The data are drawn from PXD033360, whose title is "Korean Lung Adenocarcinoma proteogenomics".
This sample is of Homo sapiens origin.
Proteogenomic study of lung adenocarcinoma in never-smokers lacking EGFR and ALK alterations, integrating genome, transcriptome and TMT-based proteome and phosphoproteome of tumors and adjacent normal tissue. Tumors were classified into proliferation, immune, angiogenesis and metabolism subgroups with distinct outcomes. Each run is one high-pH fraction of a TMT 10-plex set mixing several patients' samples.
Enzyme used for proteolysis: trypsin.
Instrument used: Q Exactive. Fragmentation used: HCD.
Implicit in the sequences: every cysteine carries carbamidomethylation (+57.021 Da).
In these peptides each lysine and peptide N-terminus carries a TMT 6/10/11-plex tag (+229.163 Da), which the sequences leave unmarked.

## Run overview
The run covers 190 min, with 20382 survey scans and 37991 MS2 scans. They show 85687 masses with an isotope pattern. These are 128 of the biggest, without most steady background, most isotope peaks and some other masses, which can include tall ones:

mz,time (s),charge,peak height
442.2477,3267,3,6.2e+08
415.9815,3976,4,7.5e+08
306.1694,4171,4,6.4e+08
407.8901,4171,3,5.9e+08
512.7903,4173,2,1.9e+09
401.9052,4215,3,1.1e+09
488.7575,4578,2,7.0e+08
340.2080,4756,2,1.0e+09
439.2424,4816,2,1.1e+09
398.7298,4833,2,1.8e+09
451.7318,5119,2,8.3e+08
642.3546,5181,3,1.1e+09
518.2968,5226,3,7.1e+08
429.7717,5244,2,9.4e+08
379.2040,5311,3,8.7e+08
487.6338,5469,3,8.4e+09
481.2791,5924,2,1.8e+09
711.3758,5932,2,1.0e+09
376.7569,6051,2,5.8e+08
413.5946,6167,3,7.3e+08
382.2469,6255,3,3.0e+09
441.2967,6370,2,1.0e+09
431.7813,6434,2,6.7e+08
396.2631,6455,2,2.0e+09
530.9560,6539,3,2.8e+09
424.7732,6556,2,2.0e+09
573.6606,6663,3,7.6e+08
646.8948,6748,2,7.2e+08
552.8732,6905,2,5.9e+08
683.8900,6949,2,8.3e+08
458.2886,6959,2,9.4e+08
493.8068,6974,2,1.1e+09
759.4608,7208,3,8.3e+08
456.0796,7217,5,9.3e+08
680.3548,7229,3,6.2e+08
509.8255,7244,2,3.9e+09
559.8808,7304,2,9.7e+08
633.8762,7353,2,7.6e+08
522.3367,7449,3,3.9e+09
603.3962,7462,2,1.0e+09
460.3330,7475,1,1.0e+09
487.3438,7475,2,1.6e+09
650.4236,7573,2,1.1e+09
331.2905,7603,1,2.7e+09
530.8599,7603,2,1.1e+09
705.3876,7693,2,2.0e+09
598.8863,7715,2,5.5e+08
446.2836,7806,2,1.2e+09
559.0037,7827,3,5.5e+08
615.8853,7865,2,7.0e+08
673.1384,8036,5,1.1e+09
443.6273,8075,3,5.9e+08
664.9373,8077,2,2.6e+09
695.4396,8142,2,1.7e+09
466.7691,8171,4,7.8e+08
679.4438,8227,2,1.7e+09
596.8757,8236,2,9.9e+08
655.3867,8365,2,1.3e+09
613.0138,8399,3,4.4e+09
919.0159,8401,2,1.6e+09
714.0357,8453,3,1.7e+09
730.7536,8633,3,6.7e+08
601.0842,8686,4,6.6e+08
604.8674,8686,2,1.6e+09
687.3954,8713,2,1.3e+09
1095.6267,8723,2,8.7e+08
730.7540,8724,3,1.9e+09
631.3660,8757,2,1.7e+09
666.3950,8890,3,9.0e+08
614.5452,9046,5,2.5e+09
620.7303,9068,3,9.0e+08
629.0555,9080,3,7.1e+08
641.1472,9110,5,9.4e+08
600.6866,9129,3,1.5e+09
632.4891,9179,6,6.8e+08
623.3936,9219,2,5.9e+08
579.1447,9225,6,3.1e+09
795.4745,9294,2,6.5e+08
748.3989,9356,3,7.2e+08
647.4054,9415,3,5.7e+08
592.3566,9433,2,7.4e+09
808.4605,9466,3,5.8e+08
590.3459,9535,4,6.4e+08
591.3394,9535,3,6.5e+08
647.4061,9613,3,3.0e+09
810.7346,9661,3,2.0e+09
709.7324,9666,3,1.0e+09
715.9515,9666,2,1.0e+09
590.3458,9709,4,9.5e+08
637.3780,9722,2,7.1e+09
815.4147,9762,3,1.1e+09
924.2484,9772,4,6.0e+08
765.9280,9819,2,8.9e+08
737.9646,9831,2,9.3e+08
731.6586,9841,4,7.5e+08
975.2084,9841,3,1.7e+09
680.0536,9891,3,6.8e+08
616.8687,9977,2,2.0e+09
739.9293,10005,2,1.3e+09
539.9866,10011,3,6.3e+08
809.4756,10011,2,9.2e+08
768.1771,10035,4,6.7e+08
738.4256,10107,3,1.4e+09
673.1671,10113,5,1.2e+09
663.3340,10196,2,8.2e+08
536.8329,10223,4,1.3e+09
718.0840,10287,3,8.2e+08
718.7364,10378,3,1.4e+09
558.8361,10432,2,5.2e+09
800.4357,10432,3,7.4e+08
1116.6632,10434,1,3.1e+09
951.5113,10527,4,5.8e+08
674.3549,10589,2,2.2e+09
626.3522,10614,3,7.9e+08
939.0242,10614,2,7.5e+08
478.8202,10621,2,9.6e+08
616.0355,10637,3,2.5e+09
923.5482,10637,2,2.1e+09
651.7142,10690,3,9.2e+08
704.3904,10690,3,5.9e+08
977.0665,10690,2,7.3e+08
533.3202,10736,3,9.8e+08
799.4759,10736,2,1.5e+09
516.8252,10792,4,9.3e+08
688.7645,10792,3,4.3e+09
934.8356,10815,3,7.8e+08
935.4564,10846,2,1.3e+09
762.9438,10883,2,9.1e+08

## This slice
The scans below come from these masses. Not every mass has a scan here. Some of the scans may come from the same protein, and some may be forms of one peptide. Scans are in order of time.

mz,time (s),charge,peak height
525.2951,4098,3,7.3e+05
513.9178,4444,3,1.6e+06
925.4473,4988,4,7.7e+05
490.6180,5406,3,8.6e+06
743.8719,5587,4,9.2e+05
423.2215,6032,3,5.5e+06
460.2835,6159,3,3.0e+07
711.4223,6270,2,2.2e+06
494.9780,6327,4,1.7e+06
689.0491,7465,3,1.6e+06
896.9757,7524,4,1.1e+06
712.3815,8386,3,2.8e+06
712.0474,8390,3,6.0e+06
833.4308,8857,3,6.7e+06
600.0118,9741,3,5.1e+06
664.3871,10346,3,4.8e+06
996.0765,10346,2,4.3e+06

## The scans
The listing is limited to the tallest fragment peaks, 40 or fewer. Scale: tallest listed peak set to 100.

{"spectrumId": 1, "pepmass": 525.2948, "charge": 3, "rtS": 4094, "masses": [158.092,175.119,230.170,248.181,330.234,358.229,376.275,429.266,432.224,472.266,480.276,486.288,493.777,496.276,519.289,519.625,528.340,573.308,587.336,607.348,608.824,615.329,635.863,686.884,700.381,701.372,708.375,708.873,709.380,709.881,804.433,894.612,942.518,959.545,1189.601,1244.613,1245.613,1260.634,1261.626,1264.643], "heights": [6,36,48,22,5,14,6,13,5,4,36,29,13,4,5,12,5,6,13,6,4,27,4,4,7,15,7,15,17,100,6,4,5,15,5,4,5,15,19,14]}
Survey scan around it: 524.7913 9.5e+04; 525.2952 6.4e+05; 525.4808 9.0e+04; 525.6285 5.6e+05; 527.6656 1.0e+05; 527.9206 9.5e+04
Peptide candidates:
1. GAAGEP(ox)GKAGER	more likely than not
Matched peaks: 158.092 y1-NH3 | 175.119 y1 | 230.170 intact tag | 330.234 a2 | 358.229 b2 | 429.266 b3 | 432.224 y4 | 480.276 y7²⁺ | 486.288 b4 | 519.289 parent-H2O³⁺ | 519.625 parent-NH3³⁺ | 573.308 y9²⁺ | 587.336 a5 | 607.348 b9²⁺ | 608.824 y10²⁺ | 615.329 b5 | 635.863 b10²⁺ | 700.381 b11²⁺ | 942.518 y7-NH3 | 959.545 y7

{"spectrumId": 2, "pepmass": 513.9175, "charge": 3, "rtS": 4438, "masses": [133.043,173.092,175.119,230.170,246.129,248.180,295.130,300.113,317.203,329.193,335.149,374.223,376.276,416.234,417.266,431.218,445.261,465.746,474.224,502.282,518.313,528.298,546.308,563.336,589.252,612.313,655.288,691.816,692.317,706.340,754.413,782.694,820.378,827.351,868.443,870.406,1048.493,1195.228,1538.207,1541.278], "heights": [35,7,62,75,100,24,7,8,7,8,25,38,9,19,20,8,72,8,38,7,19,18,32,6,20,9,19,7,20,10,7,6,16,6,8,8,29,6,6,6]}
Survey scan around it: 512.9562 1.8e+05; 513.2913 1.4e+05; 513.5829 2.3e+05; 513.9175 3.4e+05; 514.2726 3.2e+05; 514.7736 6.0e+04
Peptide candidates:
1. SGATCNLDCRR with an M+1 precursor	almost certain
Matched peaks: 133.043 imm(C(cam)) | 173.092 internal AT | 175.119 y1 | 230.170 intact tag | 246.129 y3²⁺ | 295.130 y4-NH3²⁺ | 317.203 b1 | 374.223 b2 | 417.266 a3 | 445.261 b3 | 474.224 y3-NH3 | 518.313 a4 | 528.298 b4-H2O | 546.308 b4 | 589.252 y4-NH3 | 706.340 b5 | 820.378 b6 | 1048.493 b8

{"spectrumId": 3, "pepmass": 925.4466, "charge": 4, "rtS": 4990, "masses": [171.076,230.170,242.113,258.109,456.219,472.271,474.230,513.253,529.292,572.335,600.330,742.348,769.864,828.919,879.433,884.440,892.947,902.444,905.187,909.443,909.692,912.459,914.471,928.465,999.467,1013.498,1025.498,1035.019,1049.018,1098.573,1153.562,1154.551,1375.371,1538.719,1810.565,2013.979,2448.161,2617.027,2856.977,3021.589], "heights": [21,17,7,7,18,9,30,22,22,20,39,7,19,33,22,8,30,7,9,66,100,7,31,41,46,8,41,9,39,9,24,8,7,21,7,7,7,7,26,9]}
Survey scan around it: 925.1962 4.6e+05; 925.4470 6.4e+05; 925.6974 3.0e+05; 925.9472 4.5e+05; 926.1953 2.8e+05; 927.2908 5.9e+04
Peptide candidates:
1. GANGAP(ox)GNDGAKGDAGAP(ox)GAP(ox)GSQGAP(ox)GLQGM(ox)P(ox)GER	about even
Matched peaks: 230.170 intact tag | 242.113 internal GAP(ox) | 258.109 internal P(ox)GS | 456.219 y4-H2O | 472.271 b3 | 474.230 y4 | 529.292 b4 | 572.335 a5 | 600.330 b5 | 742.348 y7-CH4SO | 828.919 b14²⁺ | 884.440 b8 | 892.947 b16²⁺ | 909.443 parent-CH4SO⁴⁺ | 909.692 parent-CH4SO⁴⁺ isotope | 928.465 b17²⁺ | 999.467 b9 | 1013.498 b19²⁺ | 1025.498 y10-CH4SO | 1049.018 b20²⁺ | 1153.562 y12-CH4SO | 1538.719 y16-CH4SO

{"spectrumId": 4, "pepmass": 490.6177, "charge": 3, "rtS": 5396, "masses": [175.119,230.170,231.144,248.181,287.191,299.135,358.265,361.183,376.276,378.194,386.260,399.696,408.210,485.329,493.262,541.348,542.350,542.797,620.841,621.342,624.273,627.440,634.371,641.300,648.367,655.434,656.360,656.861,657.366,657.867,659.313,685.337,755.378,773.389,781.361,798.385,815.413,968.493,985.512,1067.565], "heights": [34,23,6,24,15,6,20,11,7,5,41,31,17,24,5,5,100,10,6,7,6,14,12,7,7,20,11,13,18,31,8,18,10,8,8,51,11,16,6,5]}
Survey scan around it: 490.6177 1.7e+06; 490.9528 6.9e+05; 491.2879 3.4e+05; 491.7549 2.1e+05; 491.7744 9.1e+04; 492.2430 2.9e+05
Peptide candidates:
1. GVVGLP(ox)GQRGER	more likely than not
Matched peaks: 175.119 y1 | 230.170 intact tag | 287.191 b1 | 299.135 internal P(ox)GQ | 358.265 a2 | 361.183 y3 | 386.260 b2 | 399.696 y7-NH3²⁺ | 408.210 y7²⁺ | 485.329 b3 | 493.262 y9²⁺ | 542.350 b4 | 542.797 y10²⁺ | 627.440 a5 | 641.300 internal P(ox)GQRGE | 648.367 b11²⁺ | 655.434 b5 | 685.337 y6-NH3 | 798.385 y7-NH3 | 815.413 y7 | 968.493 y9-NH3 | 985.512 y9 | 1067.565 y10-NH3

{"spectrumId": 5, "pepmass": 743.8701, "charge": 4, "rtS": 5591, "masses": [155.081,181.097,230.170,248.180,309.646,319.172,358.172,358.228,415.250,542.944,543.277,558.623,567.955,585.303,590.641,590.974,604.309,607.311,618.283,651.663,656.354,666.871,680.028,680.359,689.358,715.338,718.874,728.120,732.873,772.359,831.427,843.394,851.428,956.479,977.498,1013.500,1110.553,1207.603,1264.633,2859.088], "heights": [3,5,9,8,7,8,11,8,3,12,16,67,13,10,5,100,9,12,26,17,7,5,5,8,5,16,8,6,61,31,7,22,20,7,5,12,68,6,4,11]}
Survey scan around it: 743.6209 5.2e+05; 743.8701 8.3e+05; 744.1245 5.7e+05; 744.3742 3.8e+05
Peptide candidates:
1. QGPSGASGERGPPGPM(ox)GPPGLAGPP(ox)GESGR	about even
2. QGPSGASGERGPPGP(ox)MGPPGLAGPP(ox)GESGR	less likely
3. QGPSGASGERGPP(ox)GPMGPPGLAGPP(ox)GESGR	less likely
Matched peaks for the first candidate: 155.081 internal GP | 230.170 intact tag | 309.646 y6²⁺ | 319.172 y3 | 358.172 y7²⁺ | 358.228 b1 | 415.250 b2 | 604.309 y13²⁺ | 607.311 b11²⁺ | 618.283 y6 | 656.354 b5 | 715.338 y7 | 732.873 b14²⁺ | 772.359 y8 | 843.394 y9 | 956.479 y10 | 1013.500 y11 | 1110.553 y12 | 1207.603 y13 | 1264.633 y14

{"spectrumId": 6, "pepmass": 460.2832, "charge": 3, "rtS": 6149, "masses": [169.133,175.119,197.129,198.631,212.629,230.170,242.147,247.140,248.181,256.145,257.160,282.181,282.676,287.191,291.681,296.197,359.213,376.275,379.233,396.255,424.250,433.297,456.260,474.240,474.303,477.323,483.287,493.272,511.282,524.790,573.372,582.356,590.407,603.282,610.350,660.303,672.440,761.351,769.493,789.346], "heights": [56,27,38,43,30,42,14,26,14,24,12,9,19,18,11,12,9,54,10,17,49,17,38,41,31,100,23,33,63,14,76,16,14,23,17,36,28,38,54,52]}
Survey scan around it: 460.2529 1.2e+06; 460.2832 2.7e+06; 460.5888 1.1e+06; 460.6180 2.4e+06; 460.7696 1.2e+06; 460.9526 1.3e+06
Peptide candidates:
1. GHSVPVVTVVR	almost certain
Matched peaks: 169.133 internal VP-CO | 175.119 y1 | 197.129 internal VP | 212.629 b2²⁺ | 230.170 intact tag | 247.140 b3-H2O²⁺ | 256.145 b3²⁺ | 257.160 y2-NH3 | 287.191 b1 | 296.197 internal VPV | 396.255 a2 | 424.250 b2 | 474.303 y4 | 483.287 a3 | 493.272 b3-H2O | 511.282 b3 | 573.372 y5 | 582.356 a4 | 610.350 b4 | 672.440 y6 | 769.493 y7

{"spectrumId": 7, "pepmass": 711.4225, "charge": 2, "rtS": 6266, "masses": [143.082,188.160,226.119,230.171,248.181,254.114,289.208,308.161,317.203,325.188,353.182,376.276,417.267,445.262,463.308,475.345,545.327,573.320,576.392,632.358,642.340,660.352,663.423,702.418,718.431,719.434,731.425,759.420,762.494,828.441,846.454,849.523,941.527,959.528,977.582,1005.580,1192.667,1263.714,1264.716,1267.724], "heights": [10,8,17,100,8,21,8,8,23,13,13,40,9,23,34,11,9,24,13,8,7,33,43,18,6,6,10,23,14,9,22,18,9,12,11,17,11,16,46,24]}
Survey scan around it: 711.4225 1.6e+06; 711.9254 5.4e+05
Peptide candidates:
1. SQQSVSLSK	almost certain
Matched peaks: 230.171 intact tag | 289.208 a1 | 317.203 b1 | 376.276 y1 | 417.267 a2 | 445.262 b2 | 463.308 y2 | 545.327 a3 | 573.320 b3 | 576.392 y3 | 632.358 a4 | 642.340 b4-H2O | 660.352 b4 | 663.423 y4 | 702.418 parent-H2O²⁺ | 731.425 a5 | 759.420 b5 | 762.494 y5 | 828.441 b6-H2O | 846.454 b6 | 849.523 y6 | 941.527 b7-H2O | 959.528 b7 | 977.582 y7

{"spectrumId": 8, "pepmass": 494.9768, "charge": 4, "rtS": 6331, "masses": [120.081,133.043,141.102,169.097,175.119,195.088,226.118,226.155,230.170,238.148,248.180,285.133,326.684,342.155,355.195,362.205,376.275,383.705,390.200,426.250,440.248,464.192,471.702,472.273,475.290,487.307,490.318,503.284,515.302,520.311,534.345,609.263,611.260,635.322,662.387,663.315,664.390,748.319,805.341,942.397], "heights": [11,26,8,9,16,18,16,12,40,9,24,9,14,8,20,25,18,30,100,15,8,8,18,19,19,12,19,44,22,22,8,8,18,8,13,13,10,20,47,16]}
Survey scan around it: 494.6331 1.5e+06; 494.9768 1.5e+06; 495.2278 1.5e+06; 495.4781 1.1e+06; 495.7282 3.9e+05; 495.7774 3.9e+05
Peptide candidates:
1. CLCPAGFHGHFCER	almost certain
Matched peaks: 120.081 imm(F) | 133.043 imm(C(cam)) | 141.102 internal PA-CO | 169.097 internal PA | 175.119 y1 | 195.088 internal HG | 226.118 internal PAG | 230.170 intact tag | 285.133 internal FH | 342.155 internal GFH | 362.205 a1 | 390.200 b1 | 464.192 y3 | 471.702 y7²⁺ | 475.290 a2 | 503.284 b2 | 609.263 y10²⁺ | 611.260 y4 | 635.322 a3 | 663.315 b3 | 748.319 y5 | 805.341 y6 | 942.397 y7

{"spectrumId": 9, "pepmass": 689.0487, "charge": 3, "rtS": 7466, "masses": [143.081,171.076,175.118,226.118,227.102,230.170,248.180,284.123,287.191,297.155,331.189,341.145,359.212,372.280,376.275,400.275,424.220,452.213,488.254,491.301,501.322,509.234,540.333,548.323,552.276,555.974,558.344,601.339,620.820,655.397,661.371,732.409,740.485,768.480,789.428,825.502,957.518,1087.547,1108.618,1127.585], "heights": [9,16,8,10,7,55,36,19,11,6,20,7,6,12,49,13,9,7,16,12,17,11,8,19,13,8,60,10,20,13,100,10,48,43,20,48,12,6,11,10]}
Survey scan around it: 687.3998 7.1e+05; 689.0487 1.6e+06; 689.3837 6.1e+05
Peptide candidates:
1. GLTGPIGP(ox)P(ox)GPAGAP(ox)GDK	more likely than not
Matched peaks: 143.081 internal GP(ox)-CO | 171.076 internal GP(ox) | 226.118 internal GPA | 227.102 internal P(ox)P(ox) | 230.170 intact tag | 284.123 internal GP(ox)P(ox) | 287.191 b1 | 297.155 internal PAGA | 331.189 y4²⁺ | 341.145 internal GP(ox)P(ox)G | 372.280 a2 | 376.275 y1 | 400.275 b2 | 452.213 internal P(ox)P(ox)GPA | 491.301 y2 | 501.322 b3 | 509.234 internal P(ox)P(ox)GPAG | 540.333 b4-H2O | 548.323 y3 | 558.344 b4 | 620.820 y11²⁺ | 655.397 b5 | 661.371 y4 | 732.409 y5 | 740.485 a6 | 768.480 b6 | 789.428 y6 | 825.502 b7 | 957.518 y8 | 1108.618 b10 | 1127.585 y10

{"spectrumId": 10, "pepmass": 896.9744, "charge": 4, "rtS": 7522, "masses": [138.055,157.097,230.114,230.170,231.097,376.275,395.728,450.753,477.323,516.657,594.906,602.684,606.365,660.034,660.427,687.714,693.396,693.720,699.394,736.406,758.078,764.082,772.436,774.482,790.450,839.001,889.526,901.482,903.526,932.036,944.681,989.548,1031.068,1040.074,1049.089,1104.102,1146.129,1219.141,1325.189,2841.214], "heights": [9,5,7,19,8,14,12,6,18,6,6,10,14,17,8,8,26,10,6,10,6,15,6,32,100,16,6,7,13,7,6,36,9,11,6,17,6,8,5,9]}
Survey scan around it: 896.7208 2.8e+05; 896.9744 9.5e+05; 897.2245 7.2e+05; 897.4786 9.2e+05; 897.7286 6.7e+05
Peptide candidates:
1. KKPFMLDEEGDTQTEETQPSETK	almost certain
Matched peaks: 230.114 internal TQ | 230.170 intact tag | 231.097 internal TE | 376.275 y1 | 395.728 y5²⁺ | 450.753 y6-H2O²⁺ | 477.323 y2 | 516.657 b7³⁺ | 594.906 b4²⁺ | 602.684 b9³⁺ | 606.365 y3 | 660.034 b11³⁺ | 660.427 b5²⁺ | 693.396 y4 | 693.720 b12³⁺ | 736.406 b13³⁺ | 772.436 y5-H2O | 774.482 b7²⁺ | 790.450 y5 | 839.001 b8²⁺ | 901.482 y6-NH3 | 903.526 b9²⁺ | 932.036 b10²⁺ | 944.681 b2 | 989.548 b11²⁺ | 1031.068 b12-H2O²⁺ | 1040.074 b12²⁺ | 1104.102 b13²⁺ | 1219.141 b15²⁺ | 1325.189 b17-H2O²⁺

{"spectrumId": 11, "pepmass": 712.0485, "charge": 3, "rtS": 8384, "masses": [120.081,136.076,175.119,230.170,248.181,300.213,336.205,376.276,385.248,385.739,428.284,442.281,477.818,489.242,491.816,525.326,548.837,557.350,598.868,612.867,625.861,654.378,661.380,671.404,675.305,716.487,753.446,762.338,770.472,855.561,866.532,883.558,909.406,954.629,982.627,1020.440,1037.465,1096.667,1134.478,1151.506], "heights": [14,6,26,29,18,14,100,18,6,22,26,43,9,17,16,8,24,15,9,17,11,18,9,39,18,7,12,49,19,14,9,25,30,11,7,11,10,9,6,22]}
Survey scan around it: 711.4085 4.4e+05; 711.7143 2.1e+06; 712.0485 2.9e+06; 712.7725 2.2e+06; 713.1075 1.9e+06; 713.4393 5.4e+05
Peptide candidates:
1. RIGDVLVNQFSGENAER with an M+1 precursor	almost certain
Matched peaks: 120.081 imm(F) | 175.119 y1 | 230.170 intact tag | 336.205 b4²⁺ | 385.739 b5²⁺ | 442.281 b6²⁺ | 489.242 y4 | 491.816 b7²⁺ | 548.837 b8²⁺ | 612.867 b9²⁺ | 654.378 b4-NH3 | 671.404 b4 | 675.305 y6 | 753.446 b5-NH3 | 762.338 y7 | 770.472 b5 | 855.561 a6 | 866.532 b6-NH3 | 883.558 b6 | 909.406 y8 | 954.629 a7 | 982.627 b7 | 1020.440 y9-NH3 | 1037.465 y9 | 1096.667 b8 | 1134.478 y10-NH3 | 1151.506 y10

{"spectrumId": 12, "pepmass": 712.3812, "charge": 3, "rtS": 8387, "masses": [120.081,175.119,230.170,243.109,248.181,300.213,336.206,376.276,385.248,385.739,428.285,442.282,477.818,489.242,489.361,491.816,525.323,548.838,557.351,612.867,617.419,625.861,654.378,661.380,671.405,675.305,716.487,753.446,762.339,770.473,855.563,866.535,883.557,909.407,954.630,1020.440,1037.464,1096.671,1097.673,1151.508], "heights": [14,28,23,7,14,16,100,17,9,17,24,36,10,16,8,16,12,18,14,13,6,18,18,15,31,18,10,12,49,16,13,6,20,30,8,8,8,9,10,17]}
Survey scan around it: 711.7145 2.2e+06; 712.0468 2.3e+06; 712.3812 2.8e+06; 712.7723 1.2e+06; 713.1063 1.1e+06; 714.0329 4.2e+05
Peptide candidates:
1. RIGDVLVNQFSGENAER with an M+2 precursor	almost certain
Matched peaks: 120.081 imm(F) | 175.119 y1 | 230.170 intact tag | 243.109 internal NQ | 336.206 b4²⁺ | 385.739 b5²⁺ | 442.282 b6²⁺ | 489.242 y4 | 491.816 b7²⁺ | 548.838 b8²⁺ | 612.867 b9²⁺ | 654.378 b4-NH3 | 671.405 b4 | 675.305 y6 | 753.446 b5-NH3 | 762.339 y7 | 770.473 b5 | 855.563 a6 | 866.535 b6-NH3 | 883.557 b6 | 909.407 y8 | 1020.440 y9-NH3 | 1037.464 y9 | 1096.671 b8 | 1097.673 b8 isotope | 1151.508 y10

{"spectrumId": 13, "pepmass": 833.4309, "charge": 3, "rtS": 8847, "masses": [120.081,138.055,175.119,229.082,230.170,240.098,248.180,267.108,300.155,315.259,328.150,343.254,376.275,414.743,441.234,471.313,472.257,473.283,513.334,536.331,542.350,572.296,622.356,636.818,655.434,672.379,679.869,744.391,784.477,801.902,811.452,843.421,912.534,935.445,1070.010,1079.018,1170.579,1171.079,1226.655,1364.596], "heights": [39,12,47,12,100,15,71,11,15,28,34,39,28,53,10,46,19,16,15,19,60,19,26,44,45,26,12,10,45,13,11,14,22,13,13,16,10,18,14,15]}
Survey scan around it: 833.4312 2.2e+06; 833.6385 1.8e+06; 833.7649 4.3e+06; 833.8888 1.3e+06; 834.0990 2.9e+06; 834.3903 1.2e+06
Peptide candidates:
1. IQALQ(deam)QQADEAEDRAQGLQR	almost certain
Matched peaks: 175.119 y1 | 230.170 intact tag | 315.259 a1 | 343.254 b1 | 414.743 y7²⁺ | 471.313 b2 | 472.257 y8²⁺ | 473.283 y4 | 542.350 b3 | 572.296 y10²⁺ | 636.818 y11²⁺ | 655.434 b4 | 672.379 y6 | 784.477 b5 | 811.452 y7-NH3 | 912.534 b6 | 1070.010 y19-NH3²⁺ | 1226.655 b9

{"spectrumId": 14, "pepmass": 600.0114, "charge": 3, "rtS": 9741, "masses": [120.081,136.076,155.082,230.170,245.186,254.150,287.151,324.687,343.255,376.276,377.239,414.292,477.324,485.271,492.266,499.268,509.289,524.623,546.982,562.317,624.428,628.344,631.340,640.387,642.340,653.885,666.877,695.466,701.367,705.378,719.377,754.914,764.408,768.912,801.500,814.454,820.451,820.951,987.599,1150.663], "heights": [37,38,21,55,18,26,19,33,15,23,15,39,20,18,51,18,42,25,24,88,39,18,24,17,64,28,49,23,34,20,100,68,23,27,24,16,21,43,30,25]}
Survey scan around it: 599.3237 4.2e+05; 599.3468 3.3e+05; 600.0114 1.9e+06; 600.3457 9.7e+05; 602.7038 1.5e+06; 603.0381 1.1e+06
Peptide candidates:
1. FDRYSVFRPGVLL	almost certain
Matched peaks: 120.081 imm(F) | 136.076 imm(Y) | 155.082 internal PG | 230.170 intact tag | 245.186 y2 | 254.150 internal PGV | 324.687 b3²⁺ | 377.239 b1 | 492.266 b2 | 499.268 b6²⁺ | 631.340 b3-NH3 | 642.340 b8-NH3²⁺ | 653.885 y11²⁺ | 719.377 b10-NH3²⁺ | 768.912 b11-NH3²⁺ | 801.500 y7 | 987.599 y9 | 1150.663 y10

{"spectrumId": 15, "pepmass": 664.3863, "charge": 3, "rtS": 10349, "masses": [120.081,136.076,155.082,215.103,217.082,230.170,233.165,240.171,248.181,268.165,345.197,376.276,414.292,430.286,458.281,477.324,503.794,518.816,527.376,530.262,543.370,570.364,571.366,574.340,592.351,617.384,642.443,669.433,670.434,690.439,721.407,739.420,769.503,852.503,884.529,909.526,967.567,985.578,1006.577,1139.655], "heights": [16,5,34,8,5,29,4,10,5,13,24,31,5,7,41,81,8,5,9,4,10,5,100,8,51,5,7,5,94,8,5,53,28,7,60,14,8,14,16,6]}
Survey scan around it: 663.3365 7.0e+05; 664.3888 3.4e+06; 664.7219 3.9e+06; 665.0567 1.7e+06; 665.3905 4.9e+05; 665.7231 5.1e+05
Peptide candidates:
1. DLLVVDTPGLFDTK	almost certain
Matched peaks: 120.081 imm(F) | 155.082 internal PG | 215.103 internal VD | 217.082 internal DT | 230.170 intact tag | 268.165 internal PGL | 345.197 b1 | 376.276 y1 | 430.286 a2 | 458.281 b2 | 477.324 y2 | 503.794 y7²⁺ | 530.262 internal PGLFD | 543.370 a3 | 571.366 b3 | 574.340 y3-H2O | 592.351 y3 | 642.443 a4 | 670.434 b4 | 721.407 y4-H2O | 739.420 y4 | 769.503 b5 | 852.503 y5 | 884.529 b6 | 909.526 y6 | 967.567 b7-H2O | 985.578 b7 | 1006.577 y7 | 1139.655 b9

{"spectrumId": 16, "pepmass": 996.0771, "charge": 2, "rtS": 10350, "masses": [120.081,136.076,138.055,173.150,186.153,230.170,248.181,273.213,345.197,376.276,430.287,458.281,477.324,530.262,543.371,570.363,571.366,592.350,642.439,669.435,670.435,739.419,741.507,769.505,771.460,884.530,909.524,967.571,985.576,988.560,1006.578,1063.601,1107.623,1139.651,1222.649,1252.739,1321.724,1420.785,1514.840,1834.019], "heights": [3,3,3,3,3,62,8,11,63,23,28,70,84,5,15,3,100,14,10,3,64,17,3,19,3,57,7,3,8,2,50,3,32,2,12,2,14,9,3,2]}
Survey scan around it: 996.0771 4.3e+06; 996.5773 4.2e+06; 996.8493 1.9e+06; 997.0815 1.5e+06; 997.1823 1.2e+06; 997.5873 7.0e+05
The same neutral mass as scan 15, in a different charge state and at about the same time. Shared peaks include scan 15's b7, b9, y1, y2, y3, y4, y6 and y7.
Peptide candidates:
1. DLLVVDTPGLFDTK	almost certain
Matched peaks: 120.081 imm(F) | 230.170 intact tag | 345.197 b1 | 376.276 y1 | 430.287 a2 | 458.281 b2 | 477.324 y2 | 530.262 internal PGLFD | 543.371 a3 | 571.366 b3 | 592.350 y3 | 642.439 a4 | 670.435 b4 | 739.419 y4 | 741.507 a5 | 769.505 b5 | 884.530 b6 | 909.524 y6 | 967.571 b7-H2O | 985.576 b7 | 988.560 y7-H2O | 1006.578 y7 | 1107.623 y8 | 1139.651 b9 | 1222.649 y9 | 1252.739 b10 | 1321.724 y10 | 1420.785 y11 | 1514.840 b12

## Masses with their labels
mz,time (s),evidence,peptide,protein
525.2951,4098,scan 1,GAAGEP(ox)GKAGER (uncertain),"COL1A1, if the peptide is right"
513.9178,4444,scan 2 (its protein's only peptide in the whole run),SGATCNLDCRR with an M+1 precursor,MEGF6 (rests on one peptide)
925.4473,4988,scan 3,GANGAP(ox)GNDGAKGDAGAP(ox)GAP(ox)GSQGAP(ox)GLQGM(ox)P(ox)GER (only a guess),"COL1A1, if the peptide is right"
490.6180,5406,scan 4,GVVGLP(ox)GQRGER (uncertain),"COL1A1, if the peptide is right"
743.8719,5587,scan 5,QGPSGASGERGPPGPM(ox)GPPGLAGPP(ox)GESGR (uncertain),"COL1A1, if the peptide is right"
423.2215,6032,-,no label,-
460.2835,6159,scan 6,GHSVPVVTVVR,HTATIP2
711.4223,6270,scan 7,SQQSVSLSK,AKAP13
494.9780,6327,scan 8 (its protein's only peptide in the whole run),CLCPAGFHGHFCER,MEGF6 (rests on one peptide)
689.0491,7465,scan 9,GLTGPIGP(ox)P(ox)GPAGAP(ox)GDK (uncertain),"COL1A1, if the peptide is right"
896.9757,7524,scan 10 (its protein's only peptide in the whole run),KKPFMLDEEGDTQTEETQPSETK,EIF2S2 (rests on one peptide)
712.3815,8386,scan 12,RIGDVLVNQFSGENAER with an M+2 precursor,AKAP13
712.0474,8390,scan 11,RIGDVLVNQFSGENAER with an M+1 precursor,AKAP13
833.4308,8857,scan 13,IQALQ(deam)QQADEAEDRAQGLQR,TPM4
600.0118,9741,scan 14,FDRYSVFRPGVLL,HTATIP2
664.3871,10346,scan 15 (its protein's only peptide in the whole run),DLLVVDTPGLFDTK,GIMAP7 (rests on one peptide)
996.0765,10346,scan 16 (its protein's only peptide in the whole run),DLLVVDTPGLFDTK,GIMAP7 (rests on one peptide)

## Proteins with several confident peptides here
- Scans 2 and 8: 2 peptides of Multiple epidermal growth factor-like domains protein 6 (MEGF6, O75095). These scans cover residues 1406-1419 and 1456-1466 of its 1541 residues.
- Scans 6 and 14: 2 peptides of Protein HTATIP2 (HTATIP2, Q9BUP3). These scans cover residues 159-171 and 198-208 of its 242 residues.
- Scans 7, 11 and 12: 2 peptides of A-kinase anchor protein 13 (AKAP13, Q12802). These scans cover residues 1895-1903 and 2076-2092 of its 2813 residues.